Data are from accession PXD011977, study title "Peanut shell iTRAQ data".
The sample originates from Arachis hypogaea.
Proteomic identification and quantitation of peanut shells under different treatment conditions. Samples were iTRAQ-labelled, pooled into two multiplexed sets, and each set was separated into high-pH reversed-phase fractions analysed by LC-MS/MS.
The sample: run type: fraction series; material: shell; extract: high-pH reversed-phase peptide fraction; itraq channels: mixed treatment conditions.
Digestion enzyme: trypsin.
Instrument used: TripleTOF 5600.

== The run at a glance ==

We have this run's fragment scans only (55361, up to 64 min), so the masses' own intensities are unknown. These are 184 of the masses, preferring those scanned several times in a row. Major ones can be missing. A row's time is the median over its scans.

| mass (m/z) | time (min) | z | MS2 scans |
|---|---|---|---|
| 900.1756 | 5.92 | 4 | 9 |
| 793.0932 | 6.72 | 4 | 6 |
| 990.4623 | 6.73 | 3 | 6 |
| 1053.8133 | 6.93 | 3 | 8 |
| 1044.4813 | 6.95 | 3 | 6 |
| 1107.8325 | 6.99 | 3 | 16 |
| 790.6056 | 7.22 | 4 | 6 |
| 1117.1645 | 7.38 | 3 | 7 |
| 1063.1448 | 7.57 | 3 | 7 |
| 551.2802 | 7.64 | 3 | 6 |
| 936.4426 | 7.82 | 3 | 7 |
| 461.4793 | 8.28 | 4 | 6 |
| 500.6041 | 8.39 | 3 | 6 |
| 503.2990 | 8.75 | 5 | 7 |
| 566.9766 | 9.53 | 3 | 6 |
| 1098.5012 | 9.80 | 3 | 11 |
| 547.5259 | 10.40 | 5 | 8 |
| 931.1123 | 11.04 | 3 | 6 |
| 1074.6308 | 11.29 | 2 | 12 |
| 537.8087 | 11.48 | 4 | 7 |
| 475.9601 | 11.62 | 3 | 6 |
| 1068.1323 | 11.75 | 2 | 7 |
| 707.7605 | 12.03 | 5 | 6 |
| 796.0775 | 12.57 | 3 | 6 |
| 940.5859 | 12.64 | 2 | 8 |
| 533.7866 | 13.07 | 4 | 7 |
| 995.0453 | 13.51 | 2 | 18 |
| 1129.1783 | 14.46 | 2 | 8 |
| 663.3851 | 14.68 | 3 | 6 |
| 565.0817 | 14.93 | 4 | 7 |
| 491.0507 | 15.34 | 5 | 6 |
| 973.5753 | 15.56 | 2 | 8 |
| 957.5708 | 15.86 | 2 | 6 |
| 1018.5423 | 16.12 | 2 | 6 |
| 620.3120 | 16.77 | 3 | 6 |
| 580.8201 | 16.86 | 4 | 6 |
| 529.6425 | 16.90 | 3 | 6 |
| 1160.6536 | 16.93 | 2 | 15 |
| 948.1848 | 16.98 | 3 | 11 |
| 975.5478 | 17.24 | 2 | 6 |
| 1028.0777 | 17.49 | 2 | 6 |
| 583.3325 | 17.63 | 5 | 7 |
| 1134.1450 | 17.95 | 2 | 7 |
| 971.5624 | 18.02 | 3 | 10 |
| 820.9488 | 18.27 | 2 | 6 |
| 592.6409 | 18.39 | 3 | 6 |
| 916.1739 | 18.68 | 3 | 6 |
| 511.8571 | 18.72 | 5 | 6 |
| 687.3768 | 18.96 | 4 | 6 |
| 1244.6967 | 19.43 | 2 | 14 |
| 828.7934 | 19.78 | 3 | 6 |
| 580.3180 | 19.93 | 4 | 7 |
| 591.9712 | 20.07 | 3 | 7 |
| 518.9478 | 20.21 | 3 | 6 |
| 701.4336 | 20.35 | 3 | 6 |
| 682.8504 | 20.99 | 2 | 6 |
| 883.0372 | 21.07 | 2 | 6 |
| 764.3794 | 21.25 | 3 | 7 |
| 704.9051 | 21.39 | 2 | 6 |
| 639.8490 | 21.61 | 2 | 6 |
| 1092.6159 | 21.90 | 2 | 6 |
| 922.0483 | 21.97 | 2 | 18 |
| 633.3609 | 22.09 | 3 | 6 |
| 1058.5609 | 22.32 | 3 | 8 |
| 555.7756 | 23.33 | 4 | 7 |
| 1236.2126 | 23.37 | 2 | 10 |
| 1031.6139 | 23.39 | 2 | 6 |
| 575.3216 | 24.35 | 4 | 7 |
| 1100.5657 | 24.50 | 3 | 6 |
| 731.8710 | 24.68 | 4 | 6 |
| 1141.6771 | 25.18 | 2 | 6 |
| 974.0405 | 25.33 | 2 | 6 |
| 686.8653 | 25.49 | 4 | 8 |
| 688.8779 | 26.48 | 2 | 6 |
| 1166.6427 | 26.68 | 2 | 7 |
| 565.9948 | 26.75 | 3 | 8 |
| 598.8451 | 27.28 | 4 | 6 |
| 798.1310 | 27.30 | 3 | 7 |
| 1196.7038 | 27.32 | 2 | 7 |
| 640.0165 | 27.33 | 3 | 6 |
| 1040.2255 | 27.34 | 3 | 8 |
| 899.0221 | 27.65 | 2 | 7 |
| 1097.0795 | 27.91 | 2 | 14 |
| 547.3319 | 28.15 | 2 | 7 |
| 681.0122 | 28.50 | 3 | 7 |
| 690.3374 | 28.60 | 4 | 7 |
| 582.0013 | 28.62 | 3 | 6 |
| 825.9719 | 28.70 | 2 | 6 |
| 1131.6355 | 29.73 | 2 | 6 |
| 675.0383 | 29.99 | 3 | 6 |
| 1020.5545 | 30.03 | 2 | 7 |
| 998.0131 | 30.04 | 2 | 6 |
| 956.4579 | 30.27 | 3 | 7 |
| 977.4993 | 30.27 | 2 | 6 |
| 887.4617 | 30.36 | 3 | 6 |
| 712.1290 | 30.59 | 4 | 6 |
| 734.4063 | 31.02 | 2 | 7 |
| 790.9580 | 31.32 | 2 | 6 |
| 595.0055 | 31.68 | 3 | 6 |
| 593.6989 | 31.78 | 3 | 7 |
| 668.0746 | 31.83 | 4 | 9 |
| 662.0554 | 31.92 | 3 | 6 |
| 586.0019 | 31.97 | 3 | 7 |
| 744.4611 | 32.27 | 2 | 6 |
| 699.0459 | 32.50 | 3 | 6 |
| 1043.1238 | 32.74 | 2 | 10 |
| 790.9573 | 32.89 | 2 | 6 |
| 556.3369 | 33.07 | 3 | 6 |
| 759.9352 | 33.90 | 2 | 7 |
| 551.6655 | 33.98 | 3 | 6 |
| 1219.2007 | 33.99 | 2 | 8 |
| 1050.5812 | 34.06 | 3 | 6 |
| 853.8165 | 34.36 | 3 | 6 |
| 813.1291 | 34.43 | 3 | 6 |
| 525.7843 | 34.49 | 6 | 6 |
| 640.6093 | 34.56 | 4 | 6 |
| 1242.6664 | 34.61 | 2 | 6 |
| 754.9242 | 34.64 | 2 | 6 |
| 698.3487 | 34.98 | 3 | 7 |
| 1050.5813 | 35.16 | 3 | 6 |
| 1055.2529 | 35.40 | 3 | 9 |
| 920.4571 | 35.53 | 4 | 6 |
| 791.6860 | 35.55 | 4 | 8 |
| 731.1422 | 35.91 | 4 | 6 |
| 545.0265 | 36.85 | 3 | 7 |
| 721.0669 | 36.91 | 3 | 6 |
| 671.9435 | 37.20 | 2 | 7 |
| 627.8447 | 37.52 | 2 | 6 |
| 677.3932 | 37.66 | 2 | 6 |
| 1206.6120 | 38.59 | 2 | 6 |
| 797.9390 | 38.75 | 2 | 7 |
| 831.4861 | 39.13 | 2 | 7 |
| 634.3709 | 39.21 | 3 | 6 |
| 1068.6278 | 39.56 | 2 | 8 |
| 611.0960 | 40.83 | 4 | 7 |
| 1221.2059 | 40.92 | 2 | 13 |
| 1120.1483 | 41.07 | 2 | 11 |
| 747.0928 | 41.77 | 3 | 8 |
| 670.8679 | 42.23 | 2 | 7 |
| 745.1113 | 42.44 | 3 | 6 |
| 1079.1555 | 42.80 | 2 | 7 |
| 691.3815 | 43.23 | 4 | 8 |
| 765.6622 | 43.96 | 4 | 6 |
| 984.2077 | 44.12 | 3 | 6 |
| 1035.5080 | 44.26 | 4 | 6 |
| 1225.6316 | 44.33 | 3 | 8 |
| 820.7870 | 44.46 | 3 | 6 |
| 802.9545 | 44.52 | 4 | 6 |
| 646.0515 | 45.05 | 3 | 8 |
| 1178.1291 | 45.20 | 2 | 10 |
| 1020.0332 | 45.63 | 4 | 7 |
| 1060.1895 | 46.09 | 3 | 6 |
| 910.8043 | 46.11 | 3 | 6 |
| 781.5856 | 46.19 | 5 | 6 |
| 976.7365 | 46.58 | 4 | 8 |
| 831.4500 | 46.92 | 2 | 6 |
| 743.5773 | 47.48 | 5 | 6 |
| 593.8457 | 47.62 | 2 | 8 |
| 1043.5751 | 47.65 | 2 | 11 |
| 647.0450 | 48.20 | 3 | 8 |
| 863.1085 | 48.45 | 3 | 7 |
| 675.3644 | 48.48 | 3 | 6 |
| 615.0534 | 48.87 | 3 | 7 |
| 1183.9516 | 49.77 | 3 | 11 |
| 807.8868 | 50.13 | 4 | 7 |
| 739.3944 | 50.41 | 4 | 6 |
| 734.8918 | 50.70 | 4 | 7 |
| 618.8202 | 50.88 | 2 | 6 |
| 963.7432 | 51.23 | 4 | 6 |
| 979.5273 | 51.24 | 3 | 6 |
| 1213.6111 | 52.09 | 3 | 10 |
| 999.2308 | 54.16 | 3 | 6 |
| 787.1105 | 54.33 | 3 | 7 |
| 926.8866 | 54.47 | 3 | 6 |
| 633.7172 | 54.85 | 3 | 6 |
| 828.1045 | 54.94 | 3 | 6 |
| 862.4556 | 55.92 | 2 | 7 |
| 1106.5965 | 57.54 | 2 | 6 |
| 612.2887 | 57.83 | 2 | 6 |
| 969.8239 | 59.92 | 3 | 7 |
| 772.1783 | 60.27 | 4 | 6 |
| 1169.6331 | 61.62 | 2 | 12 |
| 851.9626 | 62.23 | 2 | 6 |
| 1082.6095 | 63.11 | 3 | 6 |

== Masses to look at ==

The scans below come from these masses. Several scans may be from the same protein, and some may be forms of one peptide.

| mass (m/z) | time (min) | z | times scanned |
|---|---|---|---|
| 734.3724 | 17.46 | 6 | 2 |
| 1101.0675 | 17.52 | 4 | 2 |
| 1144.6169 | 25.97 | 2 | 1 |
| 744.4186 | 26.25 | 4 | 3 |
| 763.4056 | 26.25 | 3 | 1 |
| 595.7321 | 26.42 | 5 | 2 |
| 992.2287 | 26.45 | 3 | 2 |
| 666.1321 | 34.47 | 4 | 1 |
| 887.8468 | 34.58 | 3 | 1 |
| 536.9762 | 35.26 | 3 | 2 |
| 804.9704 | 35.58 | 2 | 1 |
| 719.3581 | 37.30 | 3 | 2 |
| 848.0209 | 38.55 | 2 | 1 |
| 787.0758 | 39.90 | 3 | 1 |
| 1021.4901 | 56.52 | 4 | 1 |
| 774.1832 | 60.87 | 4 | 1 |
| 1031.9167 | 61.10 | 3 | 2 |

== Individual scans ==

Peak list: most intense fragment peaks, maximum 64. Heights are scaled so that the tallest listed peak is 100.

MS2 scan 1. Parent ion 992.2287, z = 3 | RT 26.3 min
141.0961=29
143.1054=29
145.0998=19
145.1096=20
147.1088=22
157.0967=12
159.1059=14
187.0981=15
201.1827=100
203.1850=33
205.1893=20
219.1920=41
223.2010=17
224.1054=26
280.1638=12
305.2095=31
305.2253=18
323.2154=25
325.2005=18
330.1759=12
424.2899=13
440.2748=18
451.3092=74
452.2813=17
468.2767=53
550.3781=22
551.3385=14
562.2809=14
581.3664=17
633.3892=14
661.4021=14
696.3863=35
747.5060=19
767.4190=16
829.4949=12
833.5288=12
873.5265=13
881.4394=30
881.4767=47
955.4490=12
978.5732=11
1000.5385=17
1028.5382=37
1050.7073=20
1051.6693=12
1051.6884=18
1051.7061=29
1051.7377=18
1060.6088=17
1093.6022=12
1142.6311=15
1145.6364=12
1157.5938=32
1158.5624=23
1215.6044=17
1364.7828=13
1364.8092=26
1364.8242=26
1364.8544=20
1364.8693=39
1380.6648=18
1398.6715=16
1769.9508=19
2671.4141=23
Matched peaks: 451.3092 y1 +K[+304.2054], 1051.7061 y4 +PAK[+304.2054], 1364.8242 y7 +PTD, 468.2767 b1 +[+304.2054]-Y, 581.3664 b2 +I, 696.3863 b3 +D, 767.4190 b4 +A, 881.4767 b5 +N, 1028.5382 b6 +F, 1157.5938 b7 +E, 1398.6715 b10 +GPS, 1380.6648 b10-18, 440.2748 a1, 1000.5385 a6
Sequences that fit:
- [+304.2054]-YIDANFEGPSLVPTDPAK[+304.2054]K[+304.2054]	99%

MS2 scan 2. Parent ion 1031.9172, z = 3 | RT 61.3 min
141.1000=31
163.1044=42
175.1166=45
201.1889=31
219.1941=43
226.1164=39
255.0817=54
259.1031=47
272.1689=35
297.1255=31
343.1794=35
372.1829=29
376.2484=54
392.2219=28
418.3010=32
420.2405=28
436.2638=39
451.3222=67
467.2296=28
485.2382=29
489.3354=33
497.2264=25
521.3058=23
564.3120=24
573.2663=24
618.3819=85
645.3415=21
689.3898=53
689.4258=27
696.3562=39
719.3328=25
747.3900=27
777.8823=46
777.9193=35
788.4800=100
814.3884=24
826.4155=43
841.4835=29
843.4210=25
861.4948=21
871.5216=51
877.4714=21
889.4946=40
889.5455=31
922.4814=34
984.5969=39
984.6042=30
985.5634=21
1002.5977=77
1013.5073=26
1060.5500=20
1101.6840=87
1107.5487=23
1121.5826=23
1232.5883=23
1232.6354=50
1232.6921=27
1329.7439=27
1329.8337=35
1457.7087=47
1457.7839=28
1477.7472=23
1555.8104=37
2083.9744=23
Matched peaks: 175.1166 y1 +R, 747.3900 y7, 1232.6354 y12, 826.4155 y16^2, 376.2484 b1 +[+304.2054]-A, 489.3354 b2 +L, 618.3819 b3 +E, 689.4258 b4 +A, 788.4800 b5 +V, 889.5455 b6 +T, 1002.5977 b7 +I, 1101.6840 b8 +V, 372.1829 y3-17, 1060.5500 y10-18, 871.5216 b6-18, 984.6042 b7-18
Sequences that fit:
- [+304.2054]-ALEAVTIVLDLPPPQPGSMLGLTSVDR	90%

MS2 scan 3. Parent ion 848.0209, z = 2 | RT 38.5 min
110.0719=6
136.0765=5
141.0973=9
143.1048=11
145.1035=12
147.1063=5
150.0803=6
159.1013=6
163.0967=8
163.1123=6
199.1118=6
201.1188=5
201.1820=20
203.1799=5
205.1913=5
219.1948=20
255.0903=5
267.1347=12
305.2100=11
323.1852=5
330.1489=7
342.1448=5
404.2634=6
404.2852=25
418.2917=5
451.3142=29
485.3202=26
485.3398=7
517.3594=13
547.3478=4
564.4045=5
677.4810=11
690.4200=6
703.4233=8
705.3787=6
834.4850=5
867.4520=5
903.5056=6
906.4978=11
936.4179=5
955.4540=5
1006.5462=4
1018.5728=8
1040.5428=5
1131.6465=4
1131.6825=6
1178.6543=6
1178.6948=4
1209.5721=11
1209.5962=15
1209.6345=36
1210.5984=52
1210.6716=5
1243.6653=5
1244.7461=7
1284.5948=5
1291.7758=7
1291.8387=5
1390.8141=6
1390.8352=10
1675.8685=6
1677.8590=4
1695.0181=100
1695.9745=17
Matched peaks: 451.3142 y1 +K[+304.2054], 564.4045 y2 +I, 677.4810 y3 +L, 1178.6948 y8, 1291.7758 y9 +I, 404.2852 b1 +[+304.2054]-V, 517.3594 b2 +I, 703.4233 b4 +GE, 1018.5728 b7 +SLD, 1131.6465 b8 +L, 1244.7461 b9 +I, 305.2100 whole tag
Sequences that fit:
- [+304.2054]-VIGESLDLIK[+304.2054]	99%

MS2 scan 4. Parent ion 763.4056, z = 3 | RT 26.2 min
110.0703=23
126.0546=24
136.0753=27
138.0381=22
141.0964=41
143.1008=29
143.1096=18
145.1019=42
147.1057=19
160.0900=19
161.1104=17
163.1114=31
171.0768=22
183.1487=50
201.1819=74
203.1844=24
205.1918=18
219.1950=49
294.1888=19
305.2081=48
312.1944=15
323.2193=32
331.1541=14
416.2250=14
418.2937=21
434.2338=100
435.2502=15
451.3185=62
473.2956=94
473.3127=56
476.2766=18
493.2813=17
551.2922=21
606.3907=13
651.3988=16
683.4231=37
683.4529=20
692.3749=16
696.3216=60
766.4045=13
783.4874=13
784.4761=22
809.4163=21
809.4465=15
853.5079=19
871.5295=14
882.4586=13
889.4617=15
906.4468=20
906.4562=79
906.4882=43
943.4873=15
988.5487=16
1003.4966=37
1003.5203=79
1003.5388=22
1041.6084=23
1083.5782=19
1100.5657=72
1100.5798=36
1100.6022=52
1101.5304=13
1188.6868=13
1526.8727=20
Matched peaks: 434.2338 y4, 696.3216 y6 +FD, 809.4163 y7 +L, 906.4562 y8 +P, 1003.5203 y9 +P, 1100.5798 y10 +P, 473.2956 b2 +[+304.2054]-PA, 683.4529 b4 +PL, 784.4761 b5 +T, 871.5295 b6 +S, 416.2250 y4-18, 853.5079 b6-18, 1041.6084 b8-18
Sequences that fit:
- [+304.2054]-PAPLTSTSEPPPLFDGTTR	99%

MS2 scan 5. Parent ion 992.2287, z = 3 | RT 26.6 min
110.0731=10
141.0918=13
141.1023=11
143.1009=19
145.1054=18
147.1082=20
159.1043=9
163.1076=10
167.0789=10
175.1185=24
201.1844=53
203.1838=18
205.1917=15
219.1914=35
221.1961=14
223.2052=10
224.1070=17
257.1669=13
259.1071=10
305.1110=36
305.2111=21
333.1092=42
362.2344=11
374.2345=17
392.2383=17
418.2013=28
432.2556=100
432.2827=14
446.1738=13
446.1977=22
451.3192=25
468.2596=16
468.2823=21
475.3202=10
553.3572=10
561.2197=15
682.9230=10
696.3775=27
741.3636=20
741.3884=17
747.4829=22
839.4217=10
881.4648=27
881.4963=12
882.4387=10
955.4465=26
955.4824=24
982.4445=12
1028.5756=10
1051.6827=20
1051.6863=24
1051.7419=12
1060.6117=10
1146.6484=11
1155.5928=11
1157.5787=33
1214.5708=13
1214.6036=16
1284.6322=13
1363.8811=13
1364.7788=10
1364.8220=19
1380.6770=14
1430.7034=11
Same precursor as scan 1 and at about the same time. Shared peaks include that scan's b1, b3, b5, b7, y1 and y7.
Matched peaks: 451.3192 y1 +K[+304.2054], 1364.8220 y7, 682.9230 y7^2, 468.2823 b1 +[+304.2054]-Y, 696.3775 b3 +ID, 881.4648 b5 +AN, 1157.5787 b7 +FE, 1214.6036 b8 +G, 1380.6770 b10-18, 553.3572 a2, 305.2111 whole tag
Sequences that fit:
- [+304.2054]-YIDANFEGPSLVPTDPAK[+304.2054]K[+304.2054]	90%

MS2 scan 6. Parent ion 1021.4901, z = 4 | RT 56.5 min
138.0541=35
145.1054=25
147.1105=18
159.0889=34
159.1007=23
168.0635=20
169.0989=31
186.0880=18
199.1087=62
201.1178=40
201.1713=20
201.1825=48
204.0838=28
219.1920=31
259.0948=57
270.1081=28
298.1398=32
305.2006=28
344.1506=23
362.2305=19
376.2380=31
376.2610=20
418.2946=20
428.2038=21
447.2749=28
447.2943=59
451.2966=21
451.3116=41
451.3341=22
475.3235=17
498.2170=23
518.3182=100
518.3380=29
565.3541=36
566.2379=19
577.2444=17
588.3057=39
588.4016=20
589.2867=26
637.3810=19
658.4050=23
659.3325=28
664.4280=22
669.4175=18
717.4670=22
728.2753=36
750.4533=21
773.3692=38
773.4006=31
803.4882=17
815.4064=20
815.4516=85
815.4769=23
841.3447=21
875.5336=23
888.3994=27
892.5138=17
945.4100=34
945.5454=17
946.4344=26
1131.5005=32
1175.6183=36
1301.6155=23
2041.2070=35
Matched peaks: 659.3325 y6, 773.3692 y7 +N, 888.3994 y8 +N[+0.9840], 945.4100 y9 +G, 1131.5005 y10 +W, 1301.6155 y12 +GL, 447.2943 b2 +[+304.2054]-AA, 518.3182 b3 +A, 815.4516 b6 +PAE, 270.1081 PDG internal, 298.1398 PAE internal, 498.2170 PDGLD internal, 159.0889 imm(W)
Sequences that fit:
- [+304.2054]-AAAPAEPDGLDDDLVNAWAANLGDDGLWGN[+0.9840]NAPAMNR	80%
- [+304.2054]-AAAPAEPDGLDDDLVNAWAANLGDDGLWGNN[+0.9840]APAMNR	5%
- something else	15%

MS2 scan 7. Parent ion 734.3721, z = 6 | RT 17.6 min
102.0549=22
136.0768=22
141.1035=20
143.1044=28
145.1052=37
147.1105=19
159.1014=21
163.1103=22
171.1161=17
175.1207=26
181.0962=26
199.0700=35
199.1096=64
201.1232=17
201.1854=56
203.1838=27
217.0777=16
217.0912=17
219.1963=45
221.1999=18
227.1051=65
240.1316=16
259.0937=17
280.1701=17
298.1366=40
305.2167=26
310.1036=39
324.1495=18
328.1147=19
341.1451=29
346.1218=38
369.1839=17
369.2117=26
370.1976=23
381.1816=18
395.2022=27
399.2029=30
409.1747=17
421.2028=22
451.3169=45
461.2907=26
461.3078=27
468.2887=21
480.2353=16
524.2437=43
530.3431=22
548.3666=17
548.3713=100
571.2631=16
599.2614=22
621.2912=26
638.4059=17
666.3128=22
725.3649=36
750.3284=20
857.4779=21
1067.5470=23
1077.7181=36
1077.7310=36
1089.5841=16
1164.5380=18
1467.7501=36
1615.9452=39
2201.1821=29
Matched peaks: 451.3169 y1 +K[+304.2054], 548.3713 y2 +P, 1077.7181 y4 +PK[+304.2054], 638.4059 y6^2 +PT, 1615.9452 y9 +PEN, 217.0777 b2 +[+42.0106]-SS, 346.1218 b3 +E, 199.0700 b2-18, 328.1147 b3-18, 102.0549 a1, 240.1316 PAA internal, 298.1366 AEP internal, 341.1451 PEN internal, 369.2117 PTVA internal, 421.2028 EPPP internal, 599.2614 PEATAE internal
Sequences that fit:
- [+42.0106]-SSEEPTVAVEQPAAEPEATAEPPPEAEPENPTPK[+304.2054]PK[+304.2054]	60%
- something else	40%

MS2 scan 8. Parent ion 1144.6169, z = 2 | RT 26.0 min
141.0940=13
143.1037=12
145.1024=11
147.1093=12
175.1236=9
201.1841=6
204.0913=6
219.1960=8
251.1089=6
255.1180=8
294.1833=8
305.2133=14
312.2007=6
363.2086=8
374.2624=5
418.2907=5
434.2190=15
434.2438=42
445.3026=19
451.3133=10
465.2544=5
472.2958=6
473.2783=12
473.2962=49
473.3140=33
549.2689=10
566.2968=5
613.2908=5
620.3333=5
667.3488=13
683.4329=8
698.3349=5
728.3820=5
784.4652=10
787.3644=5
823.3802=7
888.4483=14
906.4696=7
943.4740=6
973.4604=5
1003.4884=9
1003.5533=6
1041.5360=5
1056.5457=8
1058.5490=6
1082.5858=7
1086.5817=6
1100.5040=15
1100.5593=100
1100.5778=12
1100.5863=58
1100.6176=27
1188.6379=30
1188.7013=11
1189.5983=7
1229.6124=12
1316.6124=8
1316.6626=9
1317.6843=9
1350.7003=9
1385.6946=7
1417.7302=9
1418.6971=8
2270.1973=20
The same neutral mass as scan 4, at another charge and at about the same time. Recurring here: that scan's b2, y4, y8 and y10.
Matched peaks: 434.2438 y4, 549.2689 y5 +D, 906.4696 y8 +PLF, 1100.5778 y10 +PP, 1229.6124 y11 +E, 1316.6626 y12 +S, 473.2962 b2 +[+304.2054]-PA, 683.4329 b4 +PL, 1188.6379 b9, 888.4483 y8-18, 445.3026 a2, 667.3488 PPPLFD internal, 305.2133 whole tag
Sequences that fit:
- [+304.2054]-PAPLTSTSEPPPLFDGTTR	90%

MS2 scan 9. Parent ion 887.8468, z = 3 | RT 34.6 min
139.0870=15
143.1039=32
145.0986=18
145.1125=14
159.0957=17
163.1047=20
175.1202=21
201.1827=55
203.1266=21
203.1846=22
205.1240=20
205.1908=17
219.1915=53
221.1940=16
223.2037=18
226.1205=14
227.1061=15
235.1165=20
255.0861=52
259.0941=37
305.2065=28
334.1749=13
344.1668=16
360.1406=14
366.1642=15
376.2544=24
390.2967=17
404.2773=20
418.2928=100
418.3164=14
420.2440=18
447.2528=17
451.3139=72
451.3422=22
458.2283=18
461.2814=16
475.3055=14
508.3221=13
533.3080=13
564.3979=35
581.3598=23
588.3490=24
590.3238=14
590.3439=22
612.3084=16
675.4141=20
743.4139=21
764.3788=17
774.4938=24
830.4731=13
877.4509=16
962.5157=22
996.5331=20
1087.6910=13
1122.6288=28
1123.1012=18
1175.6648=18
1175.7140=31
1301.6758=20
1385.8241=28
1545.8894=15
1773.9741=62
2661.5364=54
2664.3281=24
Matched peaks: 451.3139 y1 +K[+304.2054], 564.3979 y2 +I, 1175.7140 y7, 588.3490 y7^2, 1385.8241 y9 +PL, 1122.6288 y18^2, 418.2928 b1 +[+304.2054]-I, 1175.6648 b9, 390.2967 a1, 2661.5364 p
Sequences that fit:
- [+304.2054]-IPSSNASTITPLPHMFVIK[+304.2054]	90%

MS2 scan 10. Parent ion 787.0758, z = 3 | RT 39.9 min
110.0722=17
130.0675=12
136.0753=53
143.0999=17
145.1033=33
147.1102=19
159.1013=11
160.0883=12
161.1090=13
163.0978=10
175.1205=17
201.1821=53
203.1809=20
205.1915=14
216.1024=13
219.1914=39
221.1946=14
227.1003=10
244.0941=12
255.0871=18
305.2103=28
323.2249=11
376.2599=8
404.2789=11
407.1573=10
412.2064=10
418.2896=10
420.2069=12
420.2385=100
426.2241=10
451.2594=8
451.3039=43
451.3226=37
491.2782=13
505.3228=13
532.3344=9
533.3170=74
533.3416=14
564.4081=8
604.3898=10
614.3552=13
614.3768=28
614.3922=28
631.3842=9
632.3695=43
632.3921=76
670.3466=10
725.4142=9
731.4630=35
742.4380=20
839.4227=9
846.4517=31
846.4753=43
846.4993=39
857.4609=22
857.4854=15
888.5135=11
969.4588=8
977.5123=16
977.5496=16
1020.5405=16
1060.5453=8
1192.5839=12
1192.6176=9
Matched peaks: 451.3226 y1 +K[+304.2054], 614.3768 y2 +Y, 742.4380 y3 +Q, 857.4609 y4 +N[+0.9840], 1020.5405 y5 +Y, 420.2385 b1 +[+304.2054]-D, 533.3170 b2 +L, 632.3921 b3 +V, 731.4630 b4 +V, 846.4993 b5 +D, 977.5123 b6 +M, 1192.6176 b8 +TN, 725.4142 y3-17, 1060.5453 b7-18, 505.3228 a2, 604.3898 a3, 244.0941 N[+0.9840]Q internal, 407.1573 YN[+0.9840]Q internal, 136.0753 imm(Y), 305.2103 whole tag
Sequences that fit:
- [+304.2054]-DLVVDMTNFYN[+0.9840]QYK[+304.2054]	98%

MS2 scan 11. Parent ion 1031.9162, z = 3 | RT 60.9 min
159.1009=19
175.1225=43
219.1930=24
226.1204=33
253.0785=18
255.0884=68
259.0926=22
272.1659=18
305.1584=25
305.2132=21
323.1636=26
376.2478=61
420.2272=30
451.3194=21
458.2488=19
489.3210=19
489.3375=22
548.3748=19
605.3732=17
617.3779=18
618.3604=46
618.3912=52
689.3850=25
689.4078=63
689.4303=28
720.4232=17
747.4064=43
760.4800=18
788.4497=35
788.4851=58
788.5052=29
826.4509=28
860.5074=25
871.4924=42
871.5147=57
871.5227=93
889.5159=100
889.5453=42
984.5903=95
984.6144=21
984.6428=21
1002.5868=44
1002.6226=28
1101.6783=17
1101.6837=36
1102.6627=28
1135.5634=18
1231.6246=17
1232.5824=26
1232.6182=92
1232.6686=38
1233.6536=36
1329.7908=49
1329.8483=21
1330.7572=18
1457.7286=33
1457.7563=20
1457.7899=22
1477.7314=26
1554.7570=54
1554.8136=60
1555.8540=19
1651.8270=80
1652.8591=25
Same precursor as scan 2 and at about the same time. Recurring here: that scan's b1, b2, b5, b8, y7 and y12.
Matched peaks: 747.4064 y7, 1135.5634 y11, 1232.6182 y12 +P, 1457.7286 y14 +PQ, 1554.8136 y15 +P, 1651.8270 y16 +P, 376.2478 b1 +[+304.2054]-A, 489.3375 b2 +L, 689.4078 b4 +EA, 788.4851 b5 +V, 889.5159 b6 +T, 1002.6226 b7 +I, 1101.6837 b8 +V, 1329.7908 b10 +LD, 871.5227 b6-18, 984.6144 b7-18, 760.4800 a5, 305.2132 whole tag
Sequences that fit:
- [+304.2054]-ALEAVTIVLDLPPPQPGSMLGLTSVDR	99%

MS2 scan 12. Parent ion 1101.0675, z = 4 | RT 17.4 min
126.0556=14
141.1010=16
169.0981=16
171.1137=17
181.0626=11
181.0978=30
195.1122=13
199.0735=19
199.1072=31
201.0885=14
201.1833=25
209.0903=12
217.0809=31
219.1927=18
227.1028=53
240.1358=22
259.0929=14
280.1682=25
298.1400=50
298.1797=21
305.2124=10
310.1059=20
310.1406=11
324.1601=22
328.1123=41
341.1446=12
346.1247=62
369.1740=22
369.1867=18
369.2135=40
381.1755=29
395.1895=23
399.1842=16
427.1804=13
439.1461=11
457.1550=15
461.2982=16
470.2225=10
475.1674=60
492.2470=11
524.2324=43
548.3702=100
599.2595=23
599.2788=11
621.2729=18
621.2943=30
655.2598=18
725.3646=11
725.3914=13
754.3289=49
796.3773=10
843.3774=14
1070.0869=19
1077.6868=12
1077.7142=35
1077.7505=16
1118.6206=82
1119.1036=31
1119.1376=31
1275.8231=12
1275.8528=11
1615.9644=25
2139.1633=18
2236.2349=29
Matched peaks: 548.3702 y2 +PK[+304.2054], 1077.7142 y4 +PK[+304.2054], 1275.8231 y6 +PT, 1615.9644 y9 +PEN, 2139.1633 y14, 1070.0869 y14^2, 2236.2349 y15 +P, 1118.6206 y15^2, 217.0809 b2 +[+42.0106]-SS, 346.1247 b3 +E, 475.1674 b4 +E, 843.3774 b8, 199.0735 b2-18, 328.1123 b3-18, 457.1550 b4-18, 655.2598 b6-18, 754.3289 b7-18, 240.1358 PAA internal, 298.1400 AEP internal, 341.1446 PEN internal, 369.1740 PAAE internal, 369.2135 PTVA internal, 395.1895 AEPP internal, 399.1842 PEAT internal, 427.1804 AEPE internal, 470.2225 PEATA internal, 492.2470 PPPEA internal, 524.2324 PPEAE internal, 305.2124 whole tag
Sequences that fit:
- [+42.0106]-SSEEPTVAVEQPAAEPEATAEPPPEAEPENPTPK[+304.2054]PK[+304.2054]	90%

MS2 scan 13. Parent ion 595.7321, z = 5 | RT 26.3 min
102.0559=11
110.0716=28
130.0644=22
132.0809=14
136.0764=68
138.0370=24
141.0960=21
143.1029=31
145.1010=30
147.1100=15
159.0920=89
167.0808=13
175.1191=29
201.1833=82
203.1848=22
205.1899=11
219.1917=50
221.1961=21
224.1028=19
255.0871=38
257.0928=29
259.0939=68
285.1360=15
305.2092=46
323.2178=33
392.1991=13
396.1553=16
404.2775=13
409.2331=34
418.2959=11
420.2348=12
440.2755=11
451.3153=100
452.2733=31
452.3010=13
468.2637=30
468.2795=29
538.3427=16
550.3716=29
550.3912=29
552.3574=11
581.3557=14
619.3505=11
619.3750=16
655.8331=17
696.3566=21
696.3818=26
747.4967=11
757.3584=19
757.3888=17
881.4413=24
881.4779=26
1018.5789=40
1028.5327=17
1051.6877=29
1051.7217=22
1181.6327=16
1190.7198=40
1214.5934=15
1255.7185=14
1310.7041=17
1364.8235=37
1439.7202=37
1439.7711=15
The same neutral mass as scan 1, at another charge and at about the same time. Recurring here: scan 1's b1, b2, b3, b6, y1, y4 and y7.
Matched peaks: 451.3153 y1 +K[+304.2054], 1051.6877 y4 +PAK[+304.2054], 1364.8235 y7 +PTD, 468.2795 b1 +[+304.2054]-Y, 581.3557 b2 +I, 696.3818 b3 +D, 1028.5327 b6 +ANF, 1214.5934 b8 +EG, 440.2755 a1, 102.0559 imm(E), 136.0764 imm(Y), 305.2092 whole tag
Sequences that fit:
- [+304.2054]-YIDANFEGPSLVPTDPAK[+304.2054]K[+304.2054]	99%

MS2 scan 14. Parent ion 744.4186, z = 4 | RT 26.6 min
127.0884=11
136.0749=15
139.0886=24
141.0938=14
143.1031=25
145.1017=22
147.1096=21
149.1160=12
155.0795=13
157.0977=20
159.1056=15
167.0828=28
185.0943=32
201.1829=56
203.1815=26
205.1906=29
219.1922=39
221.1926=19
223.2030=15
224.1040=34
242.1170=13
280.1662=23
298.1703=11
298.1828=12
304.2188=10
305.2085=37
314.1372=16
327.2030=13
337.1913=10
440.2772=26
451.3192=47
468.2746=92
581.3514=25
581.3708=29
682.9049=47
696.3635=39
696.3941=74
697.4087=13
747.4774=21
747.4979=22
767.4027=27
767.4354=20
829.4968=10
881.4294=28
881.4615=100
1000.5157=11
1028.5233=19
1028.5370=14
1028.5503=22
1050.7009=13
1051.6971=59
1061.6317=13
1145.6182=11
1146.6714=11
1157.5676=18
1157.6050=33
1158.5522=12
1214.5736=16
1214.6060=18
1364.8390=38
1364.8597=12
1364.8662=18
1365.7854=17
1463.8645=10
Same neutral mass as scan 1, at another charge and at about the same time. Recurring here: that scan's b3, b4, b5, b6, b7, y1, y4 and y7.
Matched peaks: 451.3192 y1 +K[+304.2054], 1051.6971 y4 +PAK[+304.2054], 1364.8390 y7 +PTD, 468.2746 b1 +[+304.2054]-Y, 581.3514 b2 +I, 696.3941 b3 +D, 767.4354 b4 +A, 881.4615 b5 +N, 1028.5370 b6 +F, 1157.5676 b7 +E, 1214.6060 b8 +G, 440.2772 a1, 314.1372 PTD internal, 136.0749 imm(Y)
Sequences that fit:
- [+304.2054]-YIDANFEGPSLVPTDPAK[+304.2054]K[+304.2054]	99%

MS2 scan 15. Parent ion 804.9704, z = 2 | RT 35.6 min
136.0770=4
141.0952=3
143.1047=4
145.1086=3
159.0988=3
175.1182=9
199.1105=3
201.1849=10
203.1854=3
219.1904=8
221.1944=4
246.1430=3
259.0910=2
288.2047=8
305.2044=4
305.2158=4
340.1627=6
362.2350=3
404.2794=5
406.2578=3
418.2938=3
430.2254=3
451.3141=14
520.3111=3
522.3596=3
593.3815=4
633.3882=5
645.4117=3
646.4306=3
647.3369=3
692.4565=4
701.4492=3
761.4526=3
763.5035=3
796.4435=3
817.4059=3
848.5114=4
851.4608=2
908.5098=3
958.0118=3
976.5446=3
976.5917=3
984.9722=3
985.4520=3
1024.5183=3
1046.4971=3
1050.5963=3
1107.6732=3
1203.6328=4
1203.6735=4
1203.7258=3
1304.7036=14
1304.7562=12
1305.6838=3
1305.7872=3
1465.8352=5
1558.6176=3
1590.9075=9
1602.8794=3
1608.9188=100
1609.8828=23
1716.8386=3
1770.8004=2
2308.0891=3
Matched peaks: 175.1182 y1 +R, 288.2047 y2 +L, 848.5114 y8, 976.5446 y9 +Q, 1203.6735 y11 +NL, 406.2578 b1 +[+304.2054]-T, 520.3111 b2 +N, 633.3882 b3 +L, 761.4526 b4 +Q, 908.5098 b5 +F, 1050.5963 b7 +AA, 1304.7036 b10-17, 796.4435 p-17^2, 305.2158 whole tag
Sequences that fit:
- [+304.2054]-TNLQFAALSALR	99%

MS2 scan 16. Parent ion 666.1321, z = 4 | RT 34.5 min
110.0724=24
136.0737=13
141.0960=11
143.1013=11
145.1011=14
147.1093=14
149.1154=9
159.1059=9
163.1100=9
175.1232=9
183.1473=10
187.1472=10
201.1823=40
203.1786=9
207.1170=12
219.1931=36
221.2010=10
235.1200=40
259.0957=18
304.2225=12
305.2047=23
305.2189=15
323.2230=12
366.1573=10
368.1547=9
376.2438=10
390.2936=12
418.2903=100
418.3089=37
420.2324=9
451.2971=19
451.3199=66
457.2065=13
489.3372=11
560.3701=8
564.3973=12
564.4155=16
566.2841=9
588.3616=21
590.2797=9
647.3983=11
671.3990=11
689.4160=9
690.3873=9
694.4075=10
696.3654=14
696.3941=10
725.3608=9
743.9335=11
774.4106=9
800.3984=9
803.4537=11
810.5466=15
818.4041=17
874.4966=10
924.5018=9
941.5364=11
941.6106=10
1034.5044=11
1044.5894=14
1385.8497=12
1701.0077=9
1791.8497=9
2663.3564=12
Same neutral mass as scan 9, at another charge and at about the same time. Shared peaks include that scan's b1, y1, y2 and y9.
Matched peaks: 451.3199 y1 +K[+304.2054], 564.3973 y2 +I, 810.5466 y4 +FV, 1385.8497 y9, 743.9335 y10^2 +T, 1701.0077 y12 +TI, 418.2903 b1 +[+304.2054]-I, 689.4160 b4 +PSS, 803.4537 b5 +N, 874.4966 b6 +A, 671.3990 b4-18, 366.1573 PHM internal, 457.2065 PSSNA internal, 110.0724 imm(H)
Sequences that fit:
- [+304.2054]-IPSSNASTITPLPHMFVIK[+304.2054]	99%

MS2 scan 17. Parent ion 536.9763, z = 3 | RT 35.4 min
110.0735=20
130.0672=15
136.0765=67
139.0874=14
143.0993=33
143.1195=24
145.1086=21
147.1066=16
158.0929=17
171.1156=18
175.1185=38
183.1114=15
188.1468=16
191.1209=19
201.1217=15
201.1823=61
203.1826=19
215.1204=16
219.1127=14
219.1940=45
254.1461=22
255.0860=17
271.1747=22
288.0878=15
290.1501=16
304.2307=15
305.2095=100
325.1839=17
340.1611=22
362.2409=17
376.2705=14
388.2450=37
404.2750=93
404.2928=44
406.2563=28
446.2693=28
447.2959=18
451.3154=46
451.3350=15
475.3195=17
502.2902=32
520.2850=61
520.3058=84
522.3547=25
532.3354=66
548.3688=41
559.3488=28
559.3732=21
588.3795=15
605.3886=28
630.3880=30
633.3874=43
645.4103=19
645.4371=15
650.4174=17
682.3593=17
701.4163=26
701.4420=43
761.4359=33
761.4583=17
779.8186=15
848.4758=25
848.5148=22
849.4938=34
The same neutral mass as scan 15, in a different charge state and at about the same time. The peaks in common include that scan's b1, b2, b3, b4, y1 and y8.
Matched peaks: 175.1185 y1 +R, 446.2693 y4 +SAL, 559.3488 y5 +L, 630.3880 y6 +A, 701.4420 y7 +A, 848.5148 y8 +F, 406.2563 b1 +[+304.2054]-T, 520.3058 b2 +N, 633.3874 b3 +L, 761.4359 b4 +Q, 158.0929 y1-17, 271.1747 y2-17, 502.2902 b2-18, 605.3886 a3, 290.1501 FAA internal, 305.2095 whole tag
Sequences that fit:
- [+304.2054]-TNLQFAALSALR	99%

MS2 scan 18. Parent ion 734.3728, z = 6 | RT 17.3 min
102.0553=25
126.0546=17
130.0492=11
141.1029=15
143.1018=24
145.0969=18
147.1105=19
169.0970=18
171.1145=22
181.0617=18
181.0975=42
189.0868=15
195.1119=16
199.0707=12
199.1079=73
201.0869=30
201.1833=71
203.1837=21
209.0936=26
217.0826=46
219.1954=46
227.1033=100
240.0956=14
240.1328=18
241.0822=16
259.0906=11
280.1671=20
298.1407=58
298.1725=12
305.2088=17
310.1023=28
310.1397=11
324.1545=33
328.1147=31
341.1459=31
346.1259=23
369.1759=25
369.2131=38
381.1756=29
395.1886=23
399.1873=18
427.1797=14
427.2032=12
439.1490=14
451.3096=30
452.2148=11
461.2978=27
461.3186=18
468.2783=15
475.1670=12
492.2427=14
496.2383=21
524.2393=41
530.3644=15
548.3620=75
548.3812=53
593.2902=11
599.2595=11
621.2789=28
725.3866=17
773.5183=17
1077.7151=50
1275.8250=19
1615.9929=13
Same neutral mass as scan 12, in a different charge state and at about the same time. Shared peaks include that scan's b2, b3, b4, y2, y4, y6 and y9.
Matched peaks: 451.3096 y1 +K[+304.2054], 548.3620 y2 +P, 1077.7151 y4 +PK[+304.2054], 1275.8250 y6 +PT, 1615.9929 y9 +PEN, 130.0492 b1 +[+42.0106]-S, 217.0826 b2 +S, 346.1259 b3 +E, 475.1670 b4 +E, 530.3644 y2-18, 199.0707 b2-18, 328.1147 b3-18, 102.0553 a1, 189.0868 a2, 240.1328 PAA internal, 298.1407 AEP internal, 324.1545 EPP internal, 341.1459 PEN internal, 369.1759 PAAE internal, 369.2131 PTVA internal, 399.1873 PEAT internal, 427.1797 AEPE internal, 468.2783 PTVAV internal, 492.2427 PPPEA internal
Sequences that fit:
- [+42.0106]-SSEEPTVAVEQPAAEPEATAEPPPEAEPENPTPK[+304.2054]PK[+304.2054]	90%

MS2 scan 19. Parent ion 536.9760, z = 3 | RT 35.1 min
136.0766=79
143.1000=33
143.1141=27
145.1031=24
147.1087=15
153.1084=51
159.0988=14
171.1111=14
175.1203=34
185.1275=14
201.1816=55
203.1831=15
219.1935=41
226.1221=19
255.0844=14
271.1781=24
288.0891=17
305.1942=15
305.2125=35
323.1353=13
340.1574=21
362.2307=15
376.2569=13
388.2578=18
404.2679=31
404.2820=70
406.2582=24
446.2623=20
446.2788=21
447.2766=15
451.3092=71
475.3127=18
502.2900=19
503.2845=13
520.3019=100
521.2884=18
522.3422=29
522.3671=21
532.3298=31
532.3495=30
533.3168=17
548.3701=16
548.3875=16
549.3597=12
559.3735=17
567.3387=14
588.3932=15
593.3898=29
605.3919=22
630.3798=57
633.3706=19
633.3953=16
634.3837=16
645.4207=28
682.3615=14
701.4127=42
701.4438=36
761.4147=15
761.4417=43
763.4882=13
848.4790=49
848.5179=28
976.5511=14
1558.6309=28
Same precursor as scan 17 and at about the same time. Shared peaks include that scan's b1, b2, b3, b4, y1, y4 and y7.
Matched peaks: 175.1203 y1 +R, 446.2788 y4 +SAL, 701.4438 y7 +AAL, 976.5511 y9 +QF, 406.2582 b1 +[+304.2054]-T, 520.3019 b2 +N, 633.3953 b3 +L, 761.4417 b4 +Q, 271.1781 y2-17, 502.2900 b2-18, 503.2845 b2-17, 605.3919 a3, 305.2125 whole tag
Sequences that fit:
- [+304.2054]-TNLQFAALSALR	98%

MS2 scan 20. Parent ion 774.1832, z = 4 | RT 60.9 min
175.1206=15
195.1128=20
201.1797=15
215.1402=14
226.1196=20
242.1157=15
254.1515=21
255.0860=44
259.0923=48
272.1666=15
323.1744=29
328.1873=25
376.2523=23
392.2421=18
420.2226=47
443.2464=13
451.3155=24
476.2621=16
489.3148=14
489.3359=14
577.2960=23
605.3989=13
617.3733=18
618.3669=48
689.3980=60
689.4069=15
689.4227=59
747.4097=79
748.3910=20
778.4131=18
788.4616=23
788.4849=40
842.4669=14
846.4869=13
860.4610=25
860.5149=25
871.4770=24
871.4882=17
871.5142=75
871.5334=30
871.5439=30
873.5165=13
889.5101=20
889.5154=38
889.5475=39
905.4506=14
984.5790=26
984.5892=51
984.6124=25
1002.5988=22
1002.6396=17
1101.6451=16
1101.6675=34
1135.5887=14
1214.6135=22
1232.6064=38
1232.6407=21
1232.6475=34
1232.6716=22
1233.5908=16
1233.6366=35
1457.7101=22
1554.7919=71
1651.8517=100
Same neutral mass as scan 11, in a different charge state and at about the same time. Recurring here: that scan's b5, b6, b8, y7, y11, y12, y15 and y16.
Matched peaks: 175.1206 y1 +R, 195.1128 y3^2 +VD, 577.2960 y5 +TS, 747.4097 y7 +GL, 1135.5887 y11, 1232.6407 y12 +P, 1554.7919 y15 +PPQ, 1651.8517 y16 +P, 376.2523 b1 +[+304.2054]-A, 489.3359 b2 +L, 618.3669 b3 +E, 689.4069 b4 +A, 788.4849 b5 +V, 889.5154 b6 +T, 1002.5988 b7 +I, 1101.6675 b8 +V, 842.4669 y8-18, 1214.6135 y12-18, 871.5142 b6-18, 984.6124 b7-18, 242.1157 PGS internal, 323.1744 PPQ internal, 328.1873 VLD internal, 420.2226 PPPQ internal
Sequences that fit:
- [+304.2054]-ALEAVTIVLDLPPPQPGSMLGLTSVDR	99%

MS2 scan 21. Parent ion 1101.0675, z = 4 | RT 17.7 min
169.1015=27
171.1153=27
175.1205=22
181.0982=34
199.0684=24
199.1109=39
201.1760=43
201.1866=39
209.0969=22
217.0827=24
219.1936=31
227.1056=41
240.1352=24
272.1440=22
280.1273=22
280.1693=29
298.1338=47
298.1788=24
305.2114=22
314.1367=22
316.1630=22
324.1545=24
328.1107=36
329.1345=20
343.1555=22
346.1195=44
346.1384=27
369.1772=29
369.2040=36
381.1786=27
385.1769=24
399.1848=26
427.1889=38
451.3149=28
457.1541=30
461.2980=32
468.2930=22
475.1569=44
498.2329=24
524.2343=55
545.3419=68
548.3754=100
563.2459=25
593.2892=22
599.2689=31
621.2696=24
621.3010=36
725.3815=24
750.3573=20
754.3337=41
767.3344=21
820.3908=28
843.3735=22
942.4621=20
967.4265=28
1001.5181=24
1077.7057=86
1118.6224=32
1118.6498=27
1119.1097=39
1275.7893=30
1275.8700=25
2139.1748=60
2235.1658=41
Same precursor as scan 12 and at about the same time. Recurring here: that scan's b2, b3, b8, y2, y4, y14 and y15^2.
Matched peaks: 451.3149 y1 +K[+304.2054], 548.3754 y2 +P, 1077.7057 y4 +PK[+304.2054], 2139.1748 y14, 1118.6224 y15^2 +P, 217.0827 b2 +[+42.0106]-SS, 346.1195 b3 +E, 843.3735 b8, 199.0684 b2-18, 328.1107 b3-18, 457.1541 b4-18, 754.3337 b7-18, 240.1352 PAA internal, 324.1545 EPP internal, 369.1772 PAAE internal, 399.1848 PEAT internal, 524.2343 PPEAE internal, 305.2114 whole tag
Sequences that fit:
- [+42.0106]-SSEEPTVAVEQPAAEPEATAEPPPEAEPENPTPK[+304.2054]PK[+304.2054]	60%
- something else	40%

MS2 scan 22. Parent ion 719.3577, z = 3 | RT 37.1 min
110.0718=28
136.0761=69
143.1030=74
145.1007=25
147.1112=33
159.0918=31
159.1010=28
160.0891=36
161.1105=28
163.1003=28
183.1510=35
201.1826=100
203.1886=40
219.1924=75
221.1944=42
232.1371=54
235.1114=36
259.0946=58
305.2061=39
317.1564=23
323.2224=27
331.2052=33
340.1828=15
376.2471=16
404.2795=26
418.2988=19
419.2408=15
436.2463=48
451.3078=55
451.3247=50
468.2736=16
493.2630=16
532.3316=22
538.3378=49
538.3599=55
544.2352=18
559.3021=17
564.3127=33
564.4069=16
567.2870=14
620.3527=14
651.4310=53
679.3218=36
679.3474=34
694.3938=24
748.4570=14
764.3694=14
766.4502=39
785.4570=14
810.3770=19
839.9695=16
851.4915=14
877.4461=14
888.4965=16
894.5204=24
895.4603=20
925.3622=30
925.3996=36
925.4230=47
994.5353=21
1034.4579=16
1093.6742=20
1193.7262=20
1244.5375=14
Matched peaks: 451.3247 y1 +K[+304.2054], 538.3599 y2 +S, 651.4310 y3 +L, 766.4502 y4 +D, 436.2463 b1 +[+304.2054]-M, 564.3127 b3 +GA, 679.3474 b4 +D, 810.3770 b5 +M, 925.3996 b6 +D, 748.4570 y4-18
Sequences that fit:
- [+304.2054]-MGADMDFGNFDLSK[+304.2054]	99%

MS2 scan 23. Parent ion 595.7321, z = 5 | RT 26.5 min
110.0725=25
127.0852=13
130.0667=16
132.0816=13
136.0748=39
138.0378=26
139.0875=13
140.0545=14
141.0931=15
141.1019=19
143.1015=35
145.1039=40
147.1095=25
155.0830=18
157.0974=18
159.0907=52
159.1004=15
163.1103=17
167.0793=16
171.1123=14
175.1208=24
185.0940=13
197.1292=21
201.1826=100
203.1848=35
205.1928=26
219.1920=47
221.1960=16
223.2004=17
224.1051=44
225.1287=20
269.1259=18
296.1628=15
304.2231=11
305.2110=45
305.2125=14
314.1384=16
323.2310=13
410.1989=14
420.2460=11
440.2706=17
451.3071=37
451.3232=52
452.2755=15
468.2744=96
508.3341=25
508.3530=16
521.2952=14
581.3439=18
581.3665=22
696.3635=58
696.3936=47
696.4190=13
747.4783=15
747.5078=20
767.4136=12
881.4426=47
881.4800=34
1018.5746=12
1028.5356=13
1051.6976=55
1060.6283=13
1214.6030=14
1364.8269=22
Same precursor as scan 13 and at about the same time. The peaks in common include scan 13's b1, b2, b3, b6, b8, y1, y4 and y7.
Matched peaks: 451.3232 y1 +K[+304.2054], 1051.6976 y4 +PAK[+304.2054], 1364.8269 y7 +PTD, 468.2744 b1 +[+304.2054]-Y, 581.3665 b2 +I, 696.3936 b3 +D, 767.4136 b4 +A, 881.4800 b5 +N, 1028.5356 b6 +F, 1214.6030 b8 +EG, 136.0748 imm(Y), 305.2125 whole tag
Sequences that fit:
- [+304.2054]-YIDANFEGPSLVPTDPAK[+304.2054]K[+304.2054]	99%

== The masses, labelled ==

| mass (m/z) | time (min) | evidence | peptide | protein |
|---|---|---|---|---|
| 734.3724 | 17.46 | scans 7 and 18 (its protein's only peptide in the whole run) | [+42.0106]-SSEEPTVAVEQPAAEPEATAEPPPEAEPENPTPK[+304.2054]PK[+304.2054] | H15 domain-containing protein (A0A445CKB3) (rests on one peptide) |
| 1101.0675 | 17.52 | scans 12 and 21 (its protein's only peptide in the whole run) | [+42.0106]-SSEEPTVAVEQPAAEPEATAEPPPEAEPENPTPK[+304.2054]PK[+304.2054] | H15 domain-containing protein (A0A445CKB3) (rests on one peptide) |
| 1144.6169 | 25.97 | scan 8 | [+304.2054]-PAPLTSTSEPPPLFDGTTR | glutathione transferase (A0A445EDT6) |
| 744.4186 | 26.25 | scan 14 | [+304.2054]-YIDANFEGPSLVPTDPAK[+304.2054]K[+304.2054] | glutathione transferase (A0A445EDT6) |
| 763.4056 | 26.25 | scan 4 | [+304.2054]-PAPLTSTSEPPPLFDGTTR | glutathione transferase (A0A445EDT6) |
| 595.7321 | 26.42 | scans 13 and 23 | [+304.2054]-YIDANFEGPSLVPTDPAK[+304.2054]K[+304.2054] | glutathione transferase (A0A445EDT6) |
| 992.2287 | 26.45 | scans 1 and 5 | [+304.2054]-YIDANFEGPSLVPTDPAK[+304.2054]K[+304.2054] | glutathione transferase (A0A445EDT6) |
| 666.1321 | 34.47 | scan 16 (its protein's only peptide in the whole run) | [+304.2054]-IPSSNASTITPLPHMFVIK[+304.2054] | Succinate dehydrogenase [ubiquinone] iron-sulfur subunit, mitochondrial (A0A444YT04) (rests on one peptide) |
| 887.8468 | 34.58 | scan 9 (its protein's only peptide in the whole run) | [+304.2054]-IPSSNASTITPLPHMFVIK[+304.2054] | Succinate dehydrogenase [ubiquinone] iron-sulfur subunit, mitochondrial (A0A444YT04) (rests on one peptide) |
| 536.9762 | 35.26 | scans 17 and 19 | [+304.2054]-TNLQFAALSALR | SH3 domain-containing protein (A0A444ZZW2) |
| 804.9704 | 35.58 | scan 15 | [+304.2054]-TNLQFAALSALR | SH3 domain-containing protein (A0A444ZZW2) |
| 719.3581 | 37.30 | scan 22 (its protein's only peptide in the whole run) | [+304.2054]-MGADMDFGNFDLSK[+304.2054] | Co-chaperone protein p23 (A0A444XTA9) (rests on one peptide) |
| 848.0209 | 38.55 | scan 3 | [+304.2054]-VIGESLDLIK[+304.2054] | glutathione transferase (A0A445EDT6) |
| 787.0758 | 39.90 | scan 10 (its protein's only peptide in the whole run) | [+304.2054]-DLVVDMTNFYN[+0.9840]QYK[+304.2054] | Succinate dehydrogenase [ubiquinone] iron-sulfur subunit, mitochondrial (A0A444YT04) (rests on one peptide) |
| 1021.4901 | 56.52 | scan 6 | [+304.2054]-AAAPAEPDGLDDDLVNAWAANLGDDGLWGN[+0.9840]NAPAMNR (site uncertain) | SH3 domain-containing protein (A0A444ZZW2) |
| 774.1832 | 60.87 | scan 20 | [+304.2054]-ALEAVTIVLDLPPPQPGSMLGLTSVDR | SH3 domain-containing protein (A0A444ZZW2) |
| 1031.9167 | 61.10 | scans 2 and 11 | [+304.2054]-ALEAVTIVLDLPPPQPGSMLGLTSVDR | SH3 domain-containing protein (A0A444ZZW2) |

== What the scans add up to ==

- Scans 1, 3, 4, 5, 8, 13, 14 and 23: 3 peptides of glutathione transferase (Ahy_A02g008021, A0A445EDT6). These scans cover residues 11-29 and 94-122 of its 244 residues.
- Scans 2, 6, 11, 15, 17, 19 and 20: 3 peptides of SH3 domain-containing protein (Ahy_B03g064569, A0A444ZZW2). These scans cover residues 280-291, 669-695 and 944-980 of its 1190 residues.
- Scans 9, 10 and 16: 2 peptides of Succinate dehydrogenase [ubiquinone] iron-sulfur subunit, mitochondrial (Ahy_B06g084911, A0A444YT04). These scans cover residues 123-155 of its 277 residues.